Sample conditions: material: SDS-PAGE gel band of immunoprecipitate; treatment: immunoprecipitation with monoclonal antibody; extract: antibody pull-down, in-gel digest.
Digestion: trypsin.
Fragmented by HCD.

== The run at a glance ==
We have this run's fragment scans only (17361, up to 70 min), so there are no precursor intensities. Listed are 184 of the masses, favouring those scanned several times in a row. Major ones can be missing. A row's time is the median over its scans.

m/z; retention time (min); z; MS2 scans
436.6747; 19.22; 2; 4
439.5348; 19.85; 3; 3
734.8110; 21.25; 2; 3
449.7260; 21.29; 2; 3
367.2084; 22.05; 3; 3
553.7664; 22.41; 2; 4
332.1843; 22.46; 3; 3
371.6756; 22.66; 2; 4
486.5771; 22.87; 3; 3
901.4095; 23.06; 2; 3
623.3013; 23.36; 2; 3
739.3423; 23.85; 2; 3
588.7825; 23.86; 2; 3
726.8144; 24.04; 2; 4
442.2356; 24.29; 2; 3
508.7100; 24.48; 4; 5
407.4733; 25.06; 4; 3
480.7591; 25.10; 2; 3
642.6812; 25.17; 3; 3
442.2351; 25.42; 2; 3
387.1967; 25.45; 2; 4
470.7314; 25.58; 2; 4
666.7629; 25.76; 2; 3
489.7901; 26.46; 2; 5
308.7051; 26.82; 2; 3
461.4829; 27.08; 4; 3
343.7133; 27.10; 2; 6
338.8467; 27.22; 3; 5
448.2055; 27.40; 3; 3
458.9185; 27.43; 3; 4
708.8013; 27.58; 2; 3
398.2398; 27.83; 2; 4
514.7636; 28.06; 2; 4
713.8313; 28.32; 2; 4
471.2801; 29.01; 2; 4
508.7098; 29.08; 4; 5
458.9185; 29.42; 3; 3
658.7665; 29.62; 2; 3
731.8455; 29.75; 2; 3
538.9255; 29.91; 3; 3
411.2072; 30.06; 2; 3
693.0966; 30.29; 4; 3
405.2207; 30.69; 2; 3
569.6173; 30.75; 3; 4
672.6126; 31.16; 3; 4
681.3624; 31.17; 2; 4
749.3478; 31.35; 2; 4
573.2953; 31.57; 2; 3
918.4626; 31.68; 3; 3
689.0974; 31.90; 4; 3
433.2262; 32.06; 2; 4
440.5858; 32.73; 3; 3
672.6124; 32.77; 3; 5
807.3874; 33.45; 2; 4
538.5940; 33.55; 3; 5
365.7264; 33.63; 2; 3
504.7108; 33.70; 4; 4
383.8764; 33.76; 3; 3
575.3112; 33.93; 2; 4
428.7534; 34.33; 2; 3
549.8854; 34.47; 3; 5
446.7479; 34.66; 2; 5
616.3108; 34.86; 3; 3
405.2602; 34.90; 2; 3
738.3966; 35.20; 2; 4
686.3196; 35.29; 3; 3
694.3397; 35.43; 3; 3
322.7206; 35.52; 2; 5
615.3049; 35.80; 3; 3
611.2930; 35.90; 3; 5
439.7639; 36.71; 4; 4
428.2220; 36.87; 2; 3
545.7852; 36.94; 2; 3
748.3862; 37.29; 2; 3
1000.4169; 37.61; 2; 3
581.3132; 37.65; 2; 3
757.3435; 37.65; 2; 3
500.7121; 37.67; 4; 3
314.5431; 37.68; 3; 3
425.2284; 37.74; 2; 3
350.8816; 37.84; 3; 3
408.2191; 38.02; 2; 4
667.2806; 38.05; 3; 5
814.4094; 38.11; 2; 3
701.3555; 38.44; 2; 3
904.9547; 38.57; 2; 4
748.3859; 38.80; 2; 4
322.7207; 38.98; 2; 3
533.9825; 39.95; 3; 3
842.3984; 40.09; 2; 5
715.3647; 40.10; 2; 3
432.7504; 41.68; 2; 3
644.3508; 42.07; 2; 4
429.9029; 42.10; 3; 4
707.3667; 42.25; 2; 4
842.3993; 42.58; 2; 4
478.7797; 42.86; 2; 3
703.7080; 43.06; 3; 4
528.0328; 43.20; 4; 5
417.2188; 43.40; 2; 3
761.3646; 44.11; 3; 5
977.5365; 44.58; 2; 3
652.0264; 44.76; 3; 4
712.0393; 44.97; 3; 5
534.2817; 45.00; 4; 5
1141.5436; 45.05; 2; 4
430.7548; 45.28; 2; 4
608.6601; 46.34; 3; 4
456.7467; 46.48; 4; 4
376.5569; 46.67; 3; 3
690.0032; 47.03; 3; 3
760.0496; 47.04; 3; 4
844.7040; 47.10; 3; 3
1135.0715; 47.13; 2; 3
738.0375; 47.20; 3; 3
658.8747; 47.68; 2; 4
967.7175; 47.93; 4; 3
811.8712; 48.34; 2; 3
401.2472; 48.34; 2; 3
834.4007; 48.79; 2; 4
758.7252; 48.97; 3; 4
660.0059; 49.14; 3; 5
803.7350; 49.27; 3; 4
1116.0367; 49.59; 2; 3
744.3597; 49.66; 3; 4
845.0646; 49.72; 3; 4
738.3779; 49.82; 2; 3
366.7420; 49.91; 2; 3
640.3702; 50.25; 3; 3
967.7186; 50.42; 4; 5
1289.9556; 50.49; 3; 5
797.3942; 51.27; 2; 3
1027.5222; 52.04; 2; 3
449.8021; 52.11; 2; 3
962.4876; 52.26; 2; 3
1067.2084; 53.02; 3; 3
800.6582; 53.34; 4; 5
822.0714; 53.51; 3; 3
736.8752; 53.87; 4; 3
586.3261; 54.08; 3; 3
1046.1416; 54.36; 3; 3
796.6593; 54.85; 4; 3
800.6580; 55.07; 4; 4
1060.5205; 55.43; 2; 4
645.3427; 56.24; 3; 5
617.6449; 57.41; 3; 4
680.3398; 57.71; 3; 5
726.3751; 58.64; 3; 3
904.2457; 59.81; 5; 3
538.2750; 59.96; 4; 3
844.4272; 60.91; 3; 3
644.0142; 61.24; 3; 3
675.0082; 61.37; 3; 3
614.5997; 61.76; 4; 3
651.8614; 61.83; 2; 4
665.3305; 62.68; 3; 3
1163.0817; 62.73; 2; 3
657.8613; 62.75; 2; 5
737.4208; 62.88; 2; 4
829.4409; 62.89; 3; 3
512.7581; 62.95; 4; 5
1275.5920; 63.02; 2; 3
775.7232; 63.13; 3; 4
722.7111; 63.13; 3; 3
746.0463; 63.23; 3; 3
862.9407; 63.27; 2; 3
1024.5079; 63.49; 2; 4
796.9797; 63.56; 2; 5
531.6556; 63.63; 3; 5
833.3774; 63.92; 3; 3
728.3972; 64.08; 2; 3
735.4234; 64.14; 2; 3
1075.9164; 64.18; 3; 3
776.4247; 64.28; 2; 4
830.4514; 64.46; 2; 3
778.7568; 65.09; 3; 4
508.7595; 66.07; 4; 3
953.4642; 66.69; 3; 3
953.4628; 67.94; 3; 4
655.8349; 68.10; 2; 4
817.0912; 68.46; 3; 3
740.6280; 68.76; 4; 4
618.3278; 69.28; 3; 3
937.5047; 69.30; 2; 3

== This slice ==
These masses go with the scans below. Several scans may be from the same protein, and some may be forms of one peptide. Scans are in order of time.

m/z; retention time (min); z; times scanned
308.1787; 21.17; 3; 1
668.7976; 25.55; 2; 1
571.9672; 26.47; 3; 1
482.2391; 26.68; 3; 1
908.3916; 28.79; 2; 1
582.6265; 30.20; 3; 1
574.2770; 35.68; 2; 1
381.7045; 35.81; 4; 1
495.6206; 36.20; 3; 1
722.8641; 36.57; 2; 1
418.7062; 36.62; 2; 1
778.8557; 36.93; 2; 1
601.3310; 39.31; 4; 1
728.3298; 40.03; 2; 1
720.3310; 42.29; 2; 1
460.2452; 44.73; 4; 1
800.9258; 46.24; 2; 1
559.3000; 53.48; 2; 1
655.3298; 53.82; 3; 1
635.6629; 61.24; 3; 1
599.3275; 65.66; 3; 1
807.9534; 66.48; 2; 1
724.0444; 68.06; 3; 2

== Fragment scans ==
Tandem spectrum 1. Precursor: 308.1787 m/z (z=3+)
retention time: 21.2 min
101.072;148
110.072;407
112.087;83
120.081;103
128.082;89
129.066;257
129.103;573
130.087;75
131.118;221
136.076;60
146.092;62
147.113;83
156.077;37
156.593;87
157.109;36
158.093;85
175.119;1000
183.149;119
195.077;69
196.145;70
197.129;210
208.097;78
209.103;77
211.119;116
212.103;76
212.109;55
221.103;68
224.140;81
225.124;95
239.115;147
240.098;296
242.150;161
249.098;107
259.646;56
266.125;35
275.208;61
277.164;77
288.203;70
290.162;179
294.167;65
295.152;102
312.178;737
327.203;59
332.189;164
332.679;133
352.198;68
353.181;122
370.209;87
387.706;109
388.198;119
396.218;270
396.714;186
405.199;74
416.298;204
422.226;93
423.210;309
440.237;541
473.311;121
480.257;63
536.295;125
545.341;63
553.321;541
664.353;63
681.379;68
Candidate: LQQLQHR [98%]
Protein: ATP-dependent DNA helicase DDX11 (DDX11, Q96FC9, Homo sapiens) (or a close relative)
Fragment annotation: imm. Q 101.072, imm. H 110.072, imm. R-NH3 112.087, y(2)^2 156.593, y(1)-H2O 157.109, y(1)-NH3 158.093, y(1) 175.119, y(3)-NH3^2 212.109, b(2)-H2O 224.140, b(2)-NH3 225.124, b(2) 242.150, int(QH) 266.125, y(4)^2 277.164, y(2)-H2O 294.167, y(2)-NH3 295.152, y(2) 312.178, y(5)-NH3^2 332.679, b(3)-H2O 352.198, b(3)-NH3 353.181, b(3) 370.209, y(6)-NH3^2 396.714, y(3)-H2O 422.226, y(3)-NH3 423.210, y(3) 440.237, y(4)-NH3 536.295, y(4) 553.321, y(5)-NH3 664.353, y(5) 681.379

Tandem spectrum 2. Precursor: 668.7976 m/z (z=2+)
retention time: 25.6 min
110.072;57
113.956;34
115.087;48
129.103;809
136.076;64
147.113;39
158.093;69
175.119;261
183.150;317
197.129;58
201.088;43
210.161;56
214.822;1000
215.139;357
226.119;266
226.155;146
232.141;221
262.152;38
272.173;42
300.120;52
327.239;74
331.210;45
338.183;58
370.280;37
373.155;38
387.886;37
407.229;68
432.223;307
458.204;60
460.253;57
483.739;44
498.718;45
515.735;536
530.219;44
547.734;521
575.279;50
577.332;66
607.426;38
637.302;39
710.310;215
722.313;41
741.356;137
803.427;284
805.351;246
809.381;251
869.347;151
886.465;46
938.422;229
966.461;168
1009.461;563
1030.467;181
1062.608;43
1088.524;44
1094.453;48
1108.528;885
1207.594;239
Candidate: ELPQM[+15.9949]M[+15.9949]DEVGR [99%]
Protein: ATP-dependent DNA helicase DDX11 (DDX11, Q96FC9, Homo sapiens)
Fragment annotation: y(1)-NH3 158.093, y(1) 175.119, a(2) 215.139, y(2) 232.141, y(3) 331.210, y(4) 460.253, y(9)-CH4SO^2 515.735, y(9)^2 547.734, y(5) 575.279, y(6) 722.313, y(7)-CH4SO 805.351, y(7) 869.347, y(9)-CH4SO 1030.467, y(9) 1094.453

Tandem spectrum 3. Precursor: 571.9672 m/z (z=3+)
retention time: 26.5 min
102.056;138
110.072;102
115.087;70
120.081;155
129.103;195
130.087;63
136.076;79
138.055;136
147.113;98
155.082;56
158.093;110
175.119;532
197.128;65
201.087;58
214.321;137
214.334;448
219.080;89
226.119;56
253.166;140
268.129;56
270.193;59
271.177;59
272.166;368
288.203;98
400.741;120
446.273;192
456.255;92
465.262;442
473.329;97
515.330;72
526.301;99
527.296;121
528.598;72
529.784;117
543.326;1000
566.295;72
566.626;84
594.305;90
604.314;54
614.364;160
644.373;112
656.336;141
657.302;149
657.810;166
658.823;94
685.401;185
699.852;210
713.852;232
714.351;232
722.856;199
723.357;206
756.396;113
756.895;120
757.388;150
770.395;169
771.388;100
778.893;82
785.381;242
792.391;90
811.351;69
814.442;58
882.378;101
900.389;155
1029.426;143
Candidate: LRQEEEERENLLR [99%]
Protein: ATP-dependent DNA helicase DDX11 (DDX11, Q96FC9, Homo sapiens) (or a close relative)
Fragment annotation: imm. E 102.056, y(1)-NH3 158.093, y(1) 175.119, b(2)-NH3 253.166, b(2) 270.193, y(2)-NH3 271.177, y(2) 288.203, y(6)^2 400.741, y(7)-H2O^2 456.255, y(7)^2 465.262, y(4) 515.330, b(4) 527.296, y(8)^2 529.784, parent-NH3^3 566.295, parent-NH3^3+i 566.626, y(9)^2 594.305, y(5) 644.373, b(5) 656.336, b(10)^2 657.302, b(10)^2+i 657.810, y(10)^2 658.823, b(11)^2 713.852, b(11)^2+i 714.351, y(11)^2 722.856, y(11)^2+i 723.357, a(6) 757.388, b(12)^2 770.395, b(6) 785.381, y(12)-NH3^2 792.391
Looks chimeric with: AM[+15.9949]IGHTDSAEAAPGTIR (3+, m/z 571.95): b(2) 219.080, y(4) 446.273, y(5) 543.326, y(6) 614.364, y(7) 685.401, y(8) 814.442, b(9) 900.389, b(10) 1029.426

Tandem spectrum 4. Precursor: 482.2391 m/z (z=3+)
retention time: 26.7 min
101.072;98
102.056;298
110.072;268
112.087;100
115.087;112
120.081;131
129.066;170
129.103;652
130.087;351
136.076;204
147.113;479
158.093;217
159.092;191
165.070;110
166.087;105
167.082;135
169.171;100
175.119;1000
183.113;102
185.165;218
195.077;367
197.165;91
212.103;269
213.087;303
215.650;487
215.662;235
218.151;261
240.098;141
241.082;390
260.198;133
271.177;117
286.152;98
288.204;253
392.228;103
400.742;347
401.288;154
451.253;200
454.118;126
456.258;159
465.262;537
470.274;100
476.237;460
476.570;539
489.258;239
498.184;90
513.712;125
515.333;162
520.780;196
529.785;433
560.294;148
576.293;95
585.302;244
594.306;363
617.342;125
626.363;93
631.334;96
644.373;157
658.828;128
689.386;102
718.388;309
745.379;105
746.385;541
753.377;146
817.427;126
Against scan 3, the neutral mass is about 269.18 Da lighter. Shared peaks include scan 3's y(2), y(4), y(5), y(6)^2, y(7)^2, y(8)^2, y(9)^2 and y(10)^2.
Candidate: QEEEERENLLR [99%]
Protein: ATP-dependent DNA helicase DDX11 (DDX11, Q96FC9, Homo sapiens) (or a close relative)
Fragment annotation: a(1) 101.072, imm. E 102.056, imm. R-NH3 112.087, y(1)-NH3 158.093, y(1) 175.119, b(2)-H2O 240.098, b(2)-NH3 241.082, y(2)-NH3 271.177, int(ER) 286.152, y(2) 288.204, y(6)-NH3^2 392.228, y(6)^2 400.742, y(3) 401.288, y(7)-H2O^2 456.258, y(7)^2 465.262, parent-H2O^3 476.237, parent-NH3^3 476.570, b(4)-H2O 498.184, b(8)-H2O^2 513.712, y(4) 515.333, y(8)-H2O^2 520.780, y(8)^2 529.785, y(9)-H2O^2 585.302, y(9)^2 594.306, y(5)-H2O 626.363, y(5) 644.373, y(10)^2 658.828

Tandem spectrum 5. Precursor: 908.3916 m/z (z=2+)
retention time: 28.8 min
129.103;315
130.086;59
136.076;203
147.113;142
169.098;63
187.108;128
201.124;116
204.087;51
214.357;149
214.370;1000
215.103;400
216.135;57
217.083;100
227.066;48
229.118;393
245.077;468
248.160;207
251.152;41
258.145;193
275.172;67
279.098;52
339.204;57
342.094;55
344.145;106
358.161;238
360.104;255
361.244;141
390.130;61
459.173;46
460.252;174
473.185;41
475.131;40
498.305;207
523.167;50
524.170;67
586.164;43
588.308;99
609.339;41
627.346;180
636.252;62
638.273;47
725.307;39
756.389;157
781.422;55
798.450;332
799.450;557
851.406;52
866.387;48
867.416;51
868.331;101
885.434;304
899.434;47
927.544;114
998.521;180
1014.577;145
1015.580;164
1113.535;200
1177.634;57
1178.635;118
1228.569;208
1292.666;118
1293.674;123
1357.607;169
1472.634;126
Candidate: VDEDEDDLEEEHITK [99%]
Protein: ATP-dependent DNA helicase DDX11 (DDX11, Q96FC9, Homo sapiens) (or a close relative)
Fragment annotation: y(1)-H2O 129.103, y(1)-NH3 130.086, y(1) 147.113, a(2) 187.108, b(2) 215.103, y(2) 248.160, int(DED-H2O) 342.094, b(3) 344.145, int(DLE) 358.161, int(DED) 360.104, y(3) 361.244, b(4) 459.173, int(EDDL) 473.185, int(DEDD) 475.131, y(4) 498.305, y(5)-H2O 609.339, y(5) 627.346, y(6) 756.389, y(7)-H2O 867.416, y(7) 885.434, y(8) 998.521, y(9) 1113.535, y(10) 1228.569, y(11) 1357.607, y(12) 1472.634

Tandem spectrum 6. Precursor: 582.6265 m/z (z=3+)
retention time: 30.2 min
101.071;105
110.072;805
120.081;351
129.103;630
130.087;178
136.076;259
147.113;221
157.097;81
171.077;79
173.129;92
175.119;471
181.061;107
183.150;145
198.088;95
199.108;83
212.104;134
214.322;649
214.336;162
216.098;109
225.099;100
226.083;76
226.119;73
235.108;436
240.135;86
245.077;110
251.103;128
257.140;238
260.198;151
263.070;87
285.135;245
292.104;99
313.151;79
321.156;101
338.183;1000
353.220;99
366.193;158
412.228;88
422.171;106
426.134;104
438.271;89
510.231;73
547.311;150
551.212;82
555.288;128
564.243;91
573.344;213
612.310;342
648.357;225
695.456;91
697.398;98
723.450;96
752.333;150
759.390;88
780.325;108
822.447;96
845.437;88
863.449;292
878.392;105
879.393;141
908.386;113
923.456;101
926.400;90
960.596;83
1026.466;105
Candidate: QNPNTQSLSQTGTELK [90%]
Protein: ATP-dependent DNA helicase DDX11 (DDX11, Q96FC9, Homo sapiens) (or a close relative)
Fragment annotation: a(1) 101.071, y(1)-H2O 129.103, y(1)-NH3 130.087, y(1) 147.113, b(2)-H2O 225.099, b(2)-NH3 226.083, y(2) 260.198, y(5) 547.311, y(6) 648.357, b(7)-H2O 752.333, y(7)-NH3 759.390, y(8)-H2O 845.437, y(8) 863.449

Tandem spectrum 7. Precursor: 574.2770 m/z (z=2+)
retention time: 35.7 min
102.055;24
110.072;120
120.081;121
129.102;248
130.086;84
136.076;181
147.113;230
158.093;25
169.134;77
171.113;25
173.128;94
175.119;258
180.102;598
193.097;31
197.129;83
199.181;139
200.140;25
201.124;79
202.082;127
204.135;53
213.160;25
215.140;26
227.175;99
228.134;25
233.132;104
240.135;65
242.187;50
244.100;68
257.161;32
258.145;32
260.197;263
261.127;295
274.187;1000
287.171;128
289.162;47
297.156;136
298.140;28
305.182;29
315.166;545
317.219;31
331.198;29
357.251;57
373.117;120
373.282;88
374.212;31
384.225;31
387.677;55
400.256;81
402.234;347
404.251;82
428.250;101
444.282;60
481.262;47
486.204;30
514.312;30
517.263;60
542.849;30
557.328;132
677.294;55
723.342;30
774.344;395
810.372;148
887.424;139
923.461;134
Candidate: not identified

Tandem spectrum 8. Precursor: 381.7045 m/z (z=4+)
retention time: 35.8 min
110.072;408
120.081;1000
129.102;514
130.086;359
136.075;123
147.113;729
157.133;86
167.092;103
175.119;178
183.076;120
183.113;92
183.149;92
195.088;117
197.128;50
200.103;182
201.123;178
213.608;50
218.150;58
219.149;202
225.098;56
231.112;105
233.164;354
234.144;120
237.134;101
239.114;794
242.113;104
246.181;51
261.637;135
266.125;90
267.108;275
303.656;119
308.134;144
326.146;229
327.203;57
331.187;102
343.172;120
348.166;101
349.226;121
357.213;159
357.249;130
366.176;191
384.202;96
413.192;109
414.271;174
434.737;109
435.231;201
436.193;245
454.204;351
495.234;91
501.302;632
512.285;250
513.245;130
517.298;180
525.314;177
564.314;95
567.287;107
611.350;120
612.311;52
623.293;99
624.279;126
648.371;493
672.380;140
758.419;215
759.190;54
Candidate: THSQLAQFVHEVK [99%]
Protein: ATP-dependent DNA helicase DDX11 (DDX11, Q96FC9, Homo sapiens) (or a close relative)
Fragment annotation: imm. H 110.072, imm. F 120.081, y(1)-H2O 129.102, y(1)-NH3 130.086, y(1) 147.113, int(AQ) 200.103, int(HS) 225.098, int(VH) 237.134, b(2) 239.114, y(2) 246.181, int(HE) 267.108, b(3)-H2O 308.134, b(3) 326.146, int(VHE-H2O) 348.166, y(3)-H2O 357.213, int(VHE) 366.176, int(FVH) 384.202, y(7)-H2O^2 434.737, y(7)-NH3^2 435.231, b(4)-H2O 436.193, b(4) 454.204, y(4) 512.285, int(FVHE) 513.245, b(5) 567.287, y(5) 611.350, y(6) 758.419

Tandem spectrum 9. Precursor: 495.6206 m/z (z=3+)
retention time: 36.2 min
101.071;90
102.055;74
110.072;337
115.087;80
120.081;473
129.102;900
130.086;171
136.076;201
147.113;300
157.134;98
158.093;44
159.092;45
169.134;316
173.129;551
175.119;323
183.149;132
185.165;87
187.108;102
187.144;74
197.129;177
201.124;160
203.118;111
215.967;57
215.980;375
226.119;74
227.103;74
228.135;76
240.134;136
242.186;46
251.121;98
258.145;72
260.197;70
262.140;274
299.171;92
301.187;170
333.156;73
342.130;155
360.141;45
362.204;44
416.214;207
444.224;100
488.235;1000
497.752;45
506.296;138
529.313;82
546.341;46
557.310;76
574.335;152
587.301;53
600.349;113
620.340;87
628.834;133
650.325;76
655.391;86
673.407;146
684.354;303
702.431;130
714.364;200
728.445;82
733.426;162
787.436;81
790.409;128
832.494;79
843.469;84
Candidate: KFNALKVPVPEDK [99%]
Protein: ATP synthase peripheral stalk subunit d, mitochondrial (ATP5PD, O75947, Homo sapiens)
Fragment annotation: imm. E 102.055, imm. F 120.081, y(1)-H2O 129.102, y(1)-NH3 130.086, y(1) 147.113, y(2) 262.140, int(NAL) 299.171, int(FNA) 333.156, int(PED) 342.130, b(4)-NH3 444.224, y(4) 488.235, a(5) 546.341, b(5)-NH3 557.310, b(5) 574.335, y(5) 587.301, y(6) 684.354, b(6) 702.431

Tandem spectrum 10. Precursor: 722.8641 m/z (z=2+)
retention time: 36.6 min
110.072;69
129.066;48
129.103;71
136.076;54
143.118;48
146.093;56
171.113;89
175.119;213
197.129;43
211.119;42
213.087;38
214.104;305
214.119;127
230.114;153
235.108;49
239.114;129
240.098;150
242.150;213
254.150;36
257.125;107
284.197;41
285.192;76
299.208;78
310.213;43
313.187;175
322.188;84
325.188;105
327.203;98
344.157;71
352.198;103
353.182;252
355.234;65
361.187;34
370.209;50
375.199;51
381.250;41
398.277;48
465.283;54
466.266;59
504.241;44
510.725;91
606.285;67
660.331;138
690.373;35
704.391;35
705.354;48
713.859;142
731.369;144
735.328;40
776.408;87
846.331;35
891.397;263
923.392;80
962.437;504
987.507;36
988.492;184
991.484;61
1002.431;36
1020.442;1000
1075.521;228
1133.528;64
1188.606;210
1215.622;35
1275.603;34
Candidate: QQLLAC[+57.0215]AGVEAER [99%]
Protein: ATP-dependent DNA helicase DDX11 (DDX11, Q96FC9, Homo sapiens) (or a close relative)
Fragment annotation: y(1) 175.119, b(2)-H2O 239.114, b(2)-NH3 240.098, b(2) 257.125, b(3)-H2O 352.198, b(3)-NH3 353.182, int(QLL) 355.234, b(3) 370.209, y(3) 375.199, b(4)-H2O 465.283, b(4)-NH3 466.266, y(4) 504.241, y(6) 660.331, parent-H2O^2 713.859, y(7) 731.369, y(8) 891.397, y(9) 962.437, y(10) 1075.521, y(11) 1188.606
Looks chimeric with: VAAALPGMESTQDR (2+, m/z 723.36): b(2) 171.113, b(3) 242.150, b(4) 313.187, y(5) 606.285, y(6) 735.328, y(8) 923.392, y(9) 1020.442, y(10) 1133.528, y(12) 1275.603

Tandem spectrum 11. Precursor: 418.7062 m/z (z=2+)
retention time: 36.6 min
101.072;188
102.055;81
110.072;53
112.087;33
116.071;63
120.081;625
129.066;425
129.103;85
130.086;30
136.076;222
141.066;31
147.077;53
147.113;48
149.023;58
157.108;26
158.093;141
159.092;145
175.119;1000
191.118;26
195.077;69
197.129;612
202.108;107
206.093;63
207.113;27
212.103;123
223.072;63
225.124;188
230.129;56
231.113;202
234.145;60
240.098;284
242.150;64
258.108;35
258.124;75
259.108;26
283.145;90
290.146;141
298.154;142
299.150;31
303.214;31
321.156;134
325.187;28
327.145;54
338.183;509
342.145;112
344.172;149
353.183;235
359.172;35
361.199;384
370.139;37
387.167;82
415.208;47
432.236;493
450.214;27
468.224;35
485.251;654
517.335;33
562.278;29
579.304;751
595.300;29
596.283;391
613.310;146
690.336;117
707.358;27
Candidate: no peptide assigned

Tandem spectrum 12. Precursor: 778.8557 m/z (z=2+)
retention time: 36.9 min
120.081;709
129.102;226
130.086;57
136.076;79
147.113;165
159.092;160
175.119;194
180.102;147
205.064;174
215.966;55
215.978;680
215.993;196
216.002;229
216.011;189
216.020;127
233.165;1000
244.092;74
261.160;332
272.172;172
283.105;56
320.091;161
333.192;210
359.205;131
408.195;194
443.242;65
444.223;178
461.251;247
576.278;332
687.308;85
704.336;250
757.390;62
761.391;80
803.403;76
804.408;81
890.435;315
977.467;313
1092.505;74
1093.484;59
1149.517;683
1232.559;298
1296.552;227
Candidate: FIM[+15.9949]GDSSVQDQWK [99%]
Protein: Tyrosine-protein phosphatase non-receptor type 1 (PTPN1, P18031, Homo sapiens)
Fragment annotation: imm. F 120.081, y(1)-H2O 129.102, y(1)-NH3 130.086, y(1) 147.113, imm. W 159.092, int(M[+15.9949]G) 205.064, a(2) 233.165, int(QD) 244.092, b(2) 261.160, int(M[+15.9949]GD) 320.091, y(2) 333.192, b(3) 408.195, y(3)-H2O 443.242, y(3)-NH3 444.223, y(3) 461.251, y(4) 576.278, y(5)-NH3 687.308, y(5) 704.336, y(6) 803.403, y(7) 890.435, y(8) 977.467, y(9) 1092.505, y(10) 1149.517, y(11)-CH4SO 1232.559, y(11) 1296.552

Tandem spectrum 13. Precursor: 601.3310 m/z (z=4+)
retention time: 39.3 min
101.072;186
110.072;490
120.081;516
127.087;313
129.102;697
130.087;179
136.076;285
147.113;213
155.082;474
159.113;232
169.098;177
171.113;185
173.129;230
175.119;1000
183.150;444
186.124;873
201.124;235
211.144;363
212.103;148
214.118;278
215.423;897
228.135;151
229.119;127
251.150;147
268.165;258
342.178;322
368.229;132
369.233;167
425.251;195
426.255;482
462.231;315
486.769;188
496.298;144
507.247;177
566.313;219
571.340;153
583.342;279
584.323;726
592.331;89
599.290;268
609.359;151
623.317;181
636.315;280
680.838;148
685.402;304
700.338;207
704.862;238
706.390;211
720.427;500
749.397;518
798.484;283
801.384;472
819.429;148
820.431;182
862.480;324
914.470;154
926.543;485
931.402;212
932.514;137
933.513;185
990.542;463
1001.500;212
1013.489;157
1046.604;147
Candidate: QRHIGKPLLGGPFSLTTHTGER [90%]
Protein: Protein SCO1 homolog, mitochondrial (SCO1, O75880, Homo sapiens)
Fragment annotation: a(1) 101.072, imm. H 110.072, imm. F 120.081, y(1) 175.119, int(GGP) 212.103, int(LGG) 228.135, y(4) 462.231, b(5) 592.331, y(5) 599.290, y(11)^2 623.317, y(6) 700.338, b(6) 720.427, y(7) 801.384, y(8) 914.470, y(9) 1001.500
Looks chimeric with: NVQILNM[+15.9949]VTR (2+, m/z 602.33): b(2) 214.118, b(3) 342.178, y(5) 636.315, y(6) 749.397, y(7) 862.480, y(8) 990.542

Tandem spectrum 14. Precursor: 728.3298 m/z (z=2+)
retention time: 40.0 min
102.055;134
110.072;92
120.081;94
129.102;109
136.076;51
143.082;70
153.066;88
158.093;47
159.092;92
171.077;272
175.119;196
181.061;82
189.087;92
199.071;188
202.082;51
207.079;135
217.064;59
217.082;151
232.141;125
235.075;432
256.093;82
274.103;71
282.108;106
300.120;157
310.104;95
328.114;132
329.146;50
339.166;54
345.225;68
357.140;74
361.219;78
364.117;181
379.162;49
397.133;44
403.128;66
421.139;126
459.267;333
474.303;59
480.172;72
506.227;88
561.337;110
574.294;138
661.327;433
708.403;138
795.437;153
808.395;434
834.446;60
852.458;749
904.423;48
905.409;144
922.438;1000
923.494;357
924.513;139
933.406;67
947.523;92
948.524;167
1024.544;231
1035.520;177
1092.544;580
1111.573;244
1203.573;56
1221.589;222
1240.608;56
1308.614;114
Candidate: M[+15.9949]SEGINFSDNLGR [99%]
Protein: ATP-dependent DNA helicase DDX11 (DDX11, Q96FC9, Homo sapiens) (or a close relative)
Fragment annotation: imm. E 102.055, imm. F 120.081, y(1)-NH3 158.093, b(2)-CH4SO 171.077, y(1) 175.119, a(2) 207.079, b(2)-H2O 217.064, y(2) 232.141, b(2) 235.075, int(SEG-H2O) 256.093, int(SEG) 274.103, b(3)-CH4SO 300.120, y(3) 345.225, b(4)-CH4SO 357.140, b(3) 364.117, b(4)-H2O 403.128, b(4) 421.139, y(4) 459.267, y(5) 574.294, y(6) 661.327, y(7) 808.395, y(8)-H2O 904.423, y(8)-NH3 905.409, y(8) 922.438, y(9) 1035.520, y(10) 1092.544, y(11)-H2O 1203.573, y(11) 1221.589, y(12) 1308.614
Looks chimeric with: ESESTAGSFSLSVR (2+, m/z 728.85): b(2) 217.082, y(3) 361.219, y(4) 474.303, y(5) 561.337, y(6) 708.403, y(7) 795.437, y(8) 852.458, y(9) 923.494, y(10) 1024.544, y(11) 1111.573

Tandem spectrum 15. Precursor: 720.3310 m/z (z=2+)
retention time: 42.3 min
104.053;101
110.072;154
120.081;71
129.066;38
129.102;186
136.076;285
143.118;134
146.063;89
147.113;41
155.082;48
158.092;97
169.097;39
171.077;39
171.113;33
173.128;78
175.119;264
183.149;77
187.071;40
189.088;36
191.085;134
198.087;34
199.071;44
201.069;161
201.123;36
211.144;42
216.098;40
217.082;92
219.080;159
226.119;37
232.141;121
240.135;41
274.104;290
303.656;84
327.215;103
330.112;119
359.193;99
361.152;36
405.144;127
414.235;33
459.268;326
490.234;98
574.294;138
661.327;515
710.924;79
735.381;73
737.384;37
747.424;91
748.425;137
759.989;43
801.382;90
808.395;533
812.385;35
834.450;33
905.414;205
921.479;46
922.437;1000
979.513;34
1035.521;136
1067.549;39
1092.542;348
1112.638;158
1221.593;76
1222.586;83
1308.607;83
Against scan 14, the neutral mass is about 16.00 Da lighter. Shared peaks include that scan's y(5), y(6), y(7), y(8), y(9), y(10), y(11) and y(12). Shifted by that mass: scan 14's b(2) to 219.080, b(4) to 405.144.
Candidate: MSEGINFSDNLGR [99%]
Protein: ATP-dependent DNA helicase DDX11 (DDX11, Q96FC9, Homo sapiens) (or a close relative)
Fragment annotation: imm. M 104.053, imm. F 120.081, int(GI-CO) 143.118, y(1)-NH3 158.092, int(GI) 171.113, y(1) 175.119, int(EG) 187.071, int(SE-CO) 189.088, a(2) 191.085, int(SE-H2O) 199.071, b(2)-H2O 201.069, int(SE) 217.082, b(2) 219.080, y(2) 232.141, int(SEG) 274.104, y(3)-H2O 327.215, b(3)-H2O 330.112, b(4) 405.144, y(4) 459.268, y(5) 574.294, y(6) 661.327, y(7) 808.395, y(8)-NH3 905.414, y(8) 922.437, y(9) 1035.521, y(10) 1092.542, y(11) 1221.593, y(11)+i 1222.586, y(12) 1308.607

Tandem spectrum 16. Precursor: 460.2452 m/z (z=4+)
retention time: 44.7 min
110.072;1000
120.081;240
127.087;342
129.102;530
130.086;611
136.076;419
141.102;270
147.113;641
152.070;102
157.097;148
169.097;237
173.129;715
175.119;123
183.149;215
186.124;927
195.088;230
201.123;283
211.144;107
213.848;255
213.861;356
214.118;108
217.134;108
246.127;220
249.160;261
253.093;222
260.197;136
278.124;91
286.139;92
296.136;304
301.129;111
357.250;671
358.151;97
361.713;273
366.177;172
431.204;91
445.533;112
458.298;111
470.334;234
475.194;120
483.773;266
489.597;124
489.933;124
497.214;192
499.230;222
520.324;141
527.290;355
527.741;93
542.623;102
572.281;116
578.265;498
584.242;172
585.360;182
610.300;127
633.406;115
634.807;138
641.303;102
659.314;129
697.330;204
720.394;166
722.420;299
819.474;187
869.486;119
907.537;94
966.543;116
Candidate: NVTGHYISPFHDIPLK [99%]
Protein: Inorganic pyrophosphatase 2, mitochondrial (PPA2, Q9H2U2, Homo sapiens)
Fragment annotation: imm. H 110.072, imm. F 120.081, y(1)-H2O 129.102, y(1)-NH3 130.086, imm. Y 136.076, y(1) 147.113, int(VT-CO) 173.129, int(IP-CO) 183.149, a(2) 186.124, int(GH) 195.088, int(VT) 201.123, int(IP) 211.144, b(2) 214.118, int(HD) 253.093, y(2) 260.197, int(TGH-H2O) 278.124, int(TGH) 296.136, int(HY) 301.129, y(3) 357.250, int(GHY) 358.151, y(6)^2 361.713, int(HDI) 366.177, y(4) 470.334, y(8)^2 483.773, y(12)^3 489.597, y(12)^3+i 489.933, int(PFHD) 497.214, y(9)^2 527.290, y(5) 585.360, int(PFHDI) 610.300, y(6) 722.420, y(7) 869.486, y(8) 966.543

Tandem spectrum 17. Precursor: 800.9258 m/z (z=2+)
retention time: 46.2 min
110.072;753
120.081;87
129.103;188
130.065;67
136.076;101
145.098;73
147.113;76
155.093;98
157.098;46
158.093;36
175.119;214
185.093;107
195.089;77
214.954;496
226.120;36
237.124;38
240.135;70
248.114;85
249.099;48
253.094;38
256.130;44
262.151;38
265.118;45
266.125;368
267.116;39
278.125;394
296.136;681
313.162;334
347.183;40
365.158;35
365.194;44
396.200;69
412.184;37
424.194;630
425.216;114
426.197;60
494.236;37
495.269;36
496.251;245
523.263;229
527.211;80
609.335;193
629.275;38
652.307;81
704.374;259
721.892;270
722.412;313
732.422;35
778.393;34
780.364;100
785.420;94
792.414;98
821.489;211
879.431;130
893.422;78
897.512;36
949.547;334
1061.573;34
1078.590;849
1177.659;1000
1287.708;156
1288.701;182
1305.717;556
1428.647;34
Candidate: SAHQVEQVLLAYSR [99%]
Protein: ATP-dependent DNA helicase DDX11 (DDX11, Q96FC9, Homo sapiens) (or a close relative)
Fragment annotation: imm. H 110.072, imm. Y 136.076, y(1)-NH3 158.093, y(1) 175.119, y(2) 262.151, int(HQ) 266.125, b(3)-H2O 278.125, b(3) 296.136, int(HQV) 365.194, a(4) 396.200, b(4) 424.194, y(3) 425.216, int(HQVE) 494.236, a(5) 495.269, y(4) 496.251, b(5) 523.263, y(5) 609.335, b(6) 652.307, y(12)^2 721.892, b(7) 780.364, parent-NH3^2 792.414, y(7) 821.489, b(8) 879.431, y(8) 949.547, y(9) 1078.590, y(10) 1177.659, y(11)-H2O 1287.708, y(11)-NH3 1288.701, y(11) 1305.717

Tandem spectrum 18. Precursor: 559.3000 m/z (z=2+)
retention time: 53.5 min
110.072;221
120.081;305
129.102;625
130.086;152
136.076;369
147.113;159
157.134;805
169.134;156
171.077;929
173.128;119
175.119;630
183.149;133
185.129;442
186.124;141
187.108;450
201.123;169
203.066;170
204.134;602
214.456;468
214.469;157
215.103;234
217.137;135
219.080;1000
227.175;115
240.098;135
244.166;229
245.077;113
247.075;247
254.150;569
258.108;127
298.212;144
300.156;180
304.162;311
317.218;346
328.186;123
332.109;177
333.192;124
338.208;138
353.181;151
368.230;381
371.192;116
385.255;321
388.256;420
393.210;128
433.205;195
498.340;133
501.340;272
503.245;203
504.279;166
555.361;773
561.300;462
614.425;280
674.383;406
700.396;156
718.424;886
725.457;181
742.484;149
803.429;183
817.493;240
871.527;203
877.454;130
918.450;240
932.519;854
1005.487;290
Candidate: DMEQLLALGK [99%]
Protein: ATP-dependent DNA helicase DDX11 (DDX11, Q96FC9, Homo sapiens) (or a close relative)
Fragment annotation: y(1)-H2O 129.102, y(1)-NH3 130.086, y(1) 147.113, y(2)-H2O 186.124, y(2)-NH3 187.108, y(2) 204.134, a(2) 219.080, b(2) 247.075, int(LLA) 298.212, y(3) 317.218, int(EQL-H2O) 353.181, int(EQL) 371.192, y(4) 388.256, y(5) 501.340, y(6) 614.425, y(7)-NH3 725.457, y(7) 742.484, y(8) 871.527

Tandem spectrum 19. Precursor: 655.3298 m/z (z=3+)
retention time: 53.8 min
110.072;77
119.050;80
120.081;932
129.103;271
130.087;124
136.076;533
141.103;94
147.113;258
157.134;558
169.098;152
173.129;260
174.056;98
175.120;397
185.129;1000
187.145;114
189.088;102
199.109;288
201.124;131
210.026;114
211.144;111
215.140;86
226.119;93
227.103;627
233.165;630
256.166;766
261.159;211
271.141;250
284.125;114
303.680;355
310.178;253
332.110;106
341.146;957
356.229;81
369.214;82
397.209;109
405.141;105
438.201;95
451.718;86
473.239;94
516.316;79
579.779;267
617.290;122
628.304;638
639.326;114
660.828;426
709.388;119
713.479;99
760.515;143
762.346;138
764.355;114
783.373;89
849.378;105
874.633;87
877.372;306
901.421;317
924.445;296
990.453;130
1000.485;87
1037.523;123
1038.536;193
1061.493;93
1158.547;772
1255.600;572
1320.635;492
Candidate: LAALPENPPAIDW[+31.9898]AYYK [85%]
Protein: ATP synthase peripheral stalk subunit d, mitochondrial (ATP5PD, O75947, Homo sapiens)
Fragment annotation: y(1)-H2O 129.103, y(1)-NH3 130.087, imm. Y 136.076, y(1) 147.113, a(2) 157.134, b(2) 185.129, b(3) 256.166, y(2) 310.178, int(PEN) 341.146, int(PAID) 397.209, int(DW[+31.9898]A) 405.141, int(PENP) 438.201, y(3) 473.239, y(9)^2 579.779, y(10)^2 628.304, b(7) 709.388, y(5) 762.346, y(6) 877.372, y(7) 990.453, y(8) 1061.493, y(9) 1158.547, y(10) 1255.600

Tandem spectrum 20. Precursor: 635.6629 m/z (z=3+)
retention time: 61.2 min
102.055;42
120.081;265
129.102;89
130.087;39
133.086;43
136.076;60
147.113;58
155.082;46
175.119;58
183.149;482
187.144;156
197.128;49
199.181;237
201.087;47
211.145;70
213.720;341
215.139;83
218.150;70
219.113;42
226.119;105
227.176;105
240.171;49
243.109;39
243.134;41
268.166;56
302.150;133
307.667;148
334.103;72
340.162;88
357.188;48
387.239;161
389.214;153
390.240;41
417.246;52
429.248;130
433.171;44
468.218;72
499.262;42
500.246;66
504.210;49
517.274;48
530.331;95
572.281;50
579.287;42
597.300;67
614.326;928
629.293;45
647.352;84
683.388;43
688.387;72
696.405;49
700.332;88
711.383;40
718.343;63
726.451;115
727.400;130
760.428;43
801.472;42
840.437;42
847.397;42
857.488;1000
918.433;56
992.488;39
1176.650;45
Candidate: TIDW[+31.9898]VAFAEIIPQNQK [40%]
Protein: ATP synthase peripheral stalk subunit d, mitochondrial (ATP5PD, O75947, Homo sapiens), if the peptide is right
Fragment annotation: imm. E 102.055, imm. F 120.081, y(1)-H2O 129.102, y(1)-NH3 130.087, y(1) 147.113, a(2) 187.144, b(2)-H2O 197.128, b(2) 215.139, y(5)^2 307.667, int(PQN) 340.162, y(3) 389.214, int(DW[+31.9898]V) 433.171, int(PQNQ) 468.218, y(4)-H2O 499.262, y(4)-NH3 500.246, int(DW[+31.9898]VA) 504.210, y(4) 517.274, y(5)-NH3 597.300, y(5) 614.326, b(5)-H2O 629.293, b(6)-H2O 700.332, b(6) 718.343, b(7)-H2O 847.397, b(8)-H2O 918.433

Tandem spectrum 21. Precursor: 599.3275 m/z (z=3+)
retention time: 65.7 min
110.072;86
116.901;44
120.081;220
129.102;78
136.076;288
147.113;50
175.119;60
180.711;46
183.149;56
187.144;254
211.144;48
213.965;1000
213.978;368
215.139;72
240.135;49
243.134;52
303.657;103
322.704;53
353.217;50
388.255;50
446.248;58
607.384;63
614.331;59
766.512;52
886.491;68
Candidate: no confident match

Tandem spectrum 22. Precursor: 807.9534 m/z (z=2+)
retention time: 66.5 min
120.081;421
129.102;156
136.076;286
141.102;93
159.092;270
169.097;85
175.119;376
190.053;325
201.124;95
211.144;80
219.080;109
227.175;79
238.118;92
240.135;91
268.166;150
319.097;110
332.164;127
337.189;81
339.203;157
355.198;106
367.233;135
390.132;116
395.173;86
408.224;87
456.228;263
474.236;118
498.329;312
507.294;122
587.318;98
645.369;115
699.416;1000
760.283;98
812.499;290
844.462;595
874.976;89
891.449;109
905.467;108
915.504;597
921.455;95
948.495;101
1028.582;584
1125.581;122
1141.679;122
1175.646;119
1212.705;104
Candidate: SMLAALIAAQATALNR [99%]
Protein: Ribonucleoprotein PTB-binding 1 (RAVER1, Q8IY67, Homo sapiens)
Fragment annotation: y(1) 175.119, b(2) 219.080, b(3) 332.164, b(5)-H2O 456.228, b(5) 474.236, b(6) 587.318, y(6) 645.369, y(8) 844.462, y(9) 915.504, y(10) 1028.582, b(12)-NH3 1125.581, y(11) 1141.679, y(12) 1212.705

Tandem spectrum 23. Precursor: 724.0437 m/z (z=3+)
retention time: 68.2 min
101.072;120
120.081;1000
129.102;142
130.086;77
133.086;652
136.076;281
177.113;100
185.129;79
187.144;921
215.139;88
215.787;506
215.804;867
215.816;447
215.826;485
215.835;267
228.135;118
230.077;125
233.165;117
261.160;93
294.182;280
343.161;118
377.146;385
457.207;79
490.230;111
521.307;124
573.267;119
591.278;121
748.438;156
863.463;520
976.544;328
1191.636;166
Candidate: TINDFLFQSQIDNINLFK [90%]
Protein: ATP-dependent DNA helicase DDX11 (DDX11, Q96FC9, Homo sapiens) (or a close relative)
Fragment annotation: imm. Q 101.072, imm. F 120.081, y(1)-H2O 129.102, y(1)-NH3 130.086, a(2) 187.144, b(2) 215.139, int(IN) 228.135, int(ND) 230.077, y(4)^2 261.160, y(2) 294.182, int(IND) 343.161, int(NDF) 377.146, int(DNIN) 457.207, int(INDF) 490.230, y(4) 521.307, b(5)-H2O 573.267, b(5) 591.278, y(6) 748.438, y(7) 863.463, y(8) 976.544, y(10) 1191.636

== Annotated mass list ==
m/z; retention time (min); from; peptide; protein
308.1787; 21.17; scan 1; LQQLQHR; DDX11 (or a close relative)
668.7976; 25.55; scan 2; ELPQM[+15.9949]M[+15.9949]DEVGR; DDX11
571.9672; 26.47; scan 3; LRQEEEERENLLR; DDX11 (or a close relative)
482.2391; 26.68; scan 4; QEEEERENLLR; DDX11 (or a close relative)
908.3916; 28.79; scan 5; VDEDEDDLEEEHITK; DDX11 (or a close relative)
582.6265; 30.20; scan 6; QNPNTQSLSQTGTELK; DDX11 (or a close relative)
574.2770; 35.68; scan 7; unlabelled; -
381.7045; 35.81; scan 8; THSQLAQFVHEVK; DDX11 (or a close relative)
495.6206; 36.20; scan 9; KFNALKVPVPEDK; ATP5PD
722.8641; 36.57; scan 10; QQLLAC[+57.0215]AGVEAER; DDX11 (or a close relative)
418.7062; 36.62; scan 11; unlabelled; -
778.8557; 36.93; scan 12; FIM[+15.9949]GDSSVQDQWK; PTPN1
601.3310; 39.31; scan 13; QRHIGKPLLGGPFSLTTHTGER; SCO1
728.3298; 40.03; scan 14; M[+15.9949]SEGINFSDNLGR; DDX11 (or a close relative)
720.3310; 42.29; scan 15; MSEGINFSDNLGR; DDX11 (or a close relative)
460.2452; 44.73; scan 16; NVTGHYISPFHDIPLK; PPA2
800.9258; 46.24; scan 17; SAHQVEQVLLAYSR; DDX11 (or a close relative)
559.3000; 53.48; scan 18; DMEQLLALGK; DDX11 (or a close relative)
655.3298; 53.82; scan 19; LAALPENPPAIDW[+31.9898]AYYK; ATP5PD
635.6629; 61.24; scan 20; TIDW[+31.9898]VAFAEIIPQNQK (only a guess); ATP5PD, if the peptide is right
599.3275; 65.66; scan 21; unlabelled; -
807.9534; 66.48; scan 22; SMLAALIAAQATALNR; RAVER1
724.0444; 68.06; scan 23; TINDFLFQSQIDNINLFK; DDX11 (or a close relative)

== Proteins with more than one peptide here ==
- Scans 1, 2, 3, 4, 5, 6, 8, 10, 14, 15, 17, 18 and 23: 12 peptides of ATP-dependent DNA helicase DDX11 (DDX11, Q96FC9, Homo sapiens). These scans cover residues 144-150, 160-172, 214-228, 235-247, 336-345, 461-494, 631-643, 680-690, 741-754 and 779-791 of its 970 residues. 11 of the peptides could also come from a close relative.
- Scans 9 and 19: 2 peptides of ATP synthase peripheral stalk subunit d, mitochondrial (ATP5PD, O75947, Homo sapiens). These scans cover residues 42-58 and 73-85 of its 161 residues. Scan 20 may belong here too.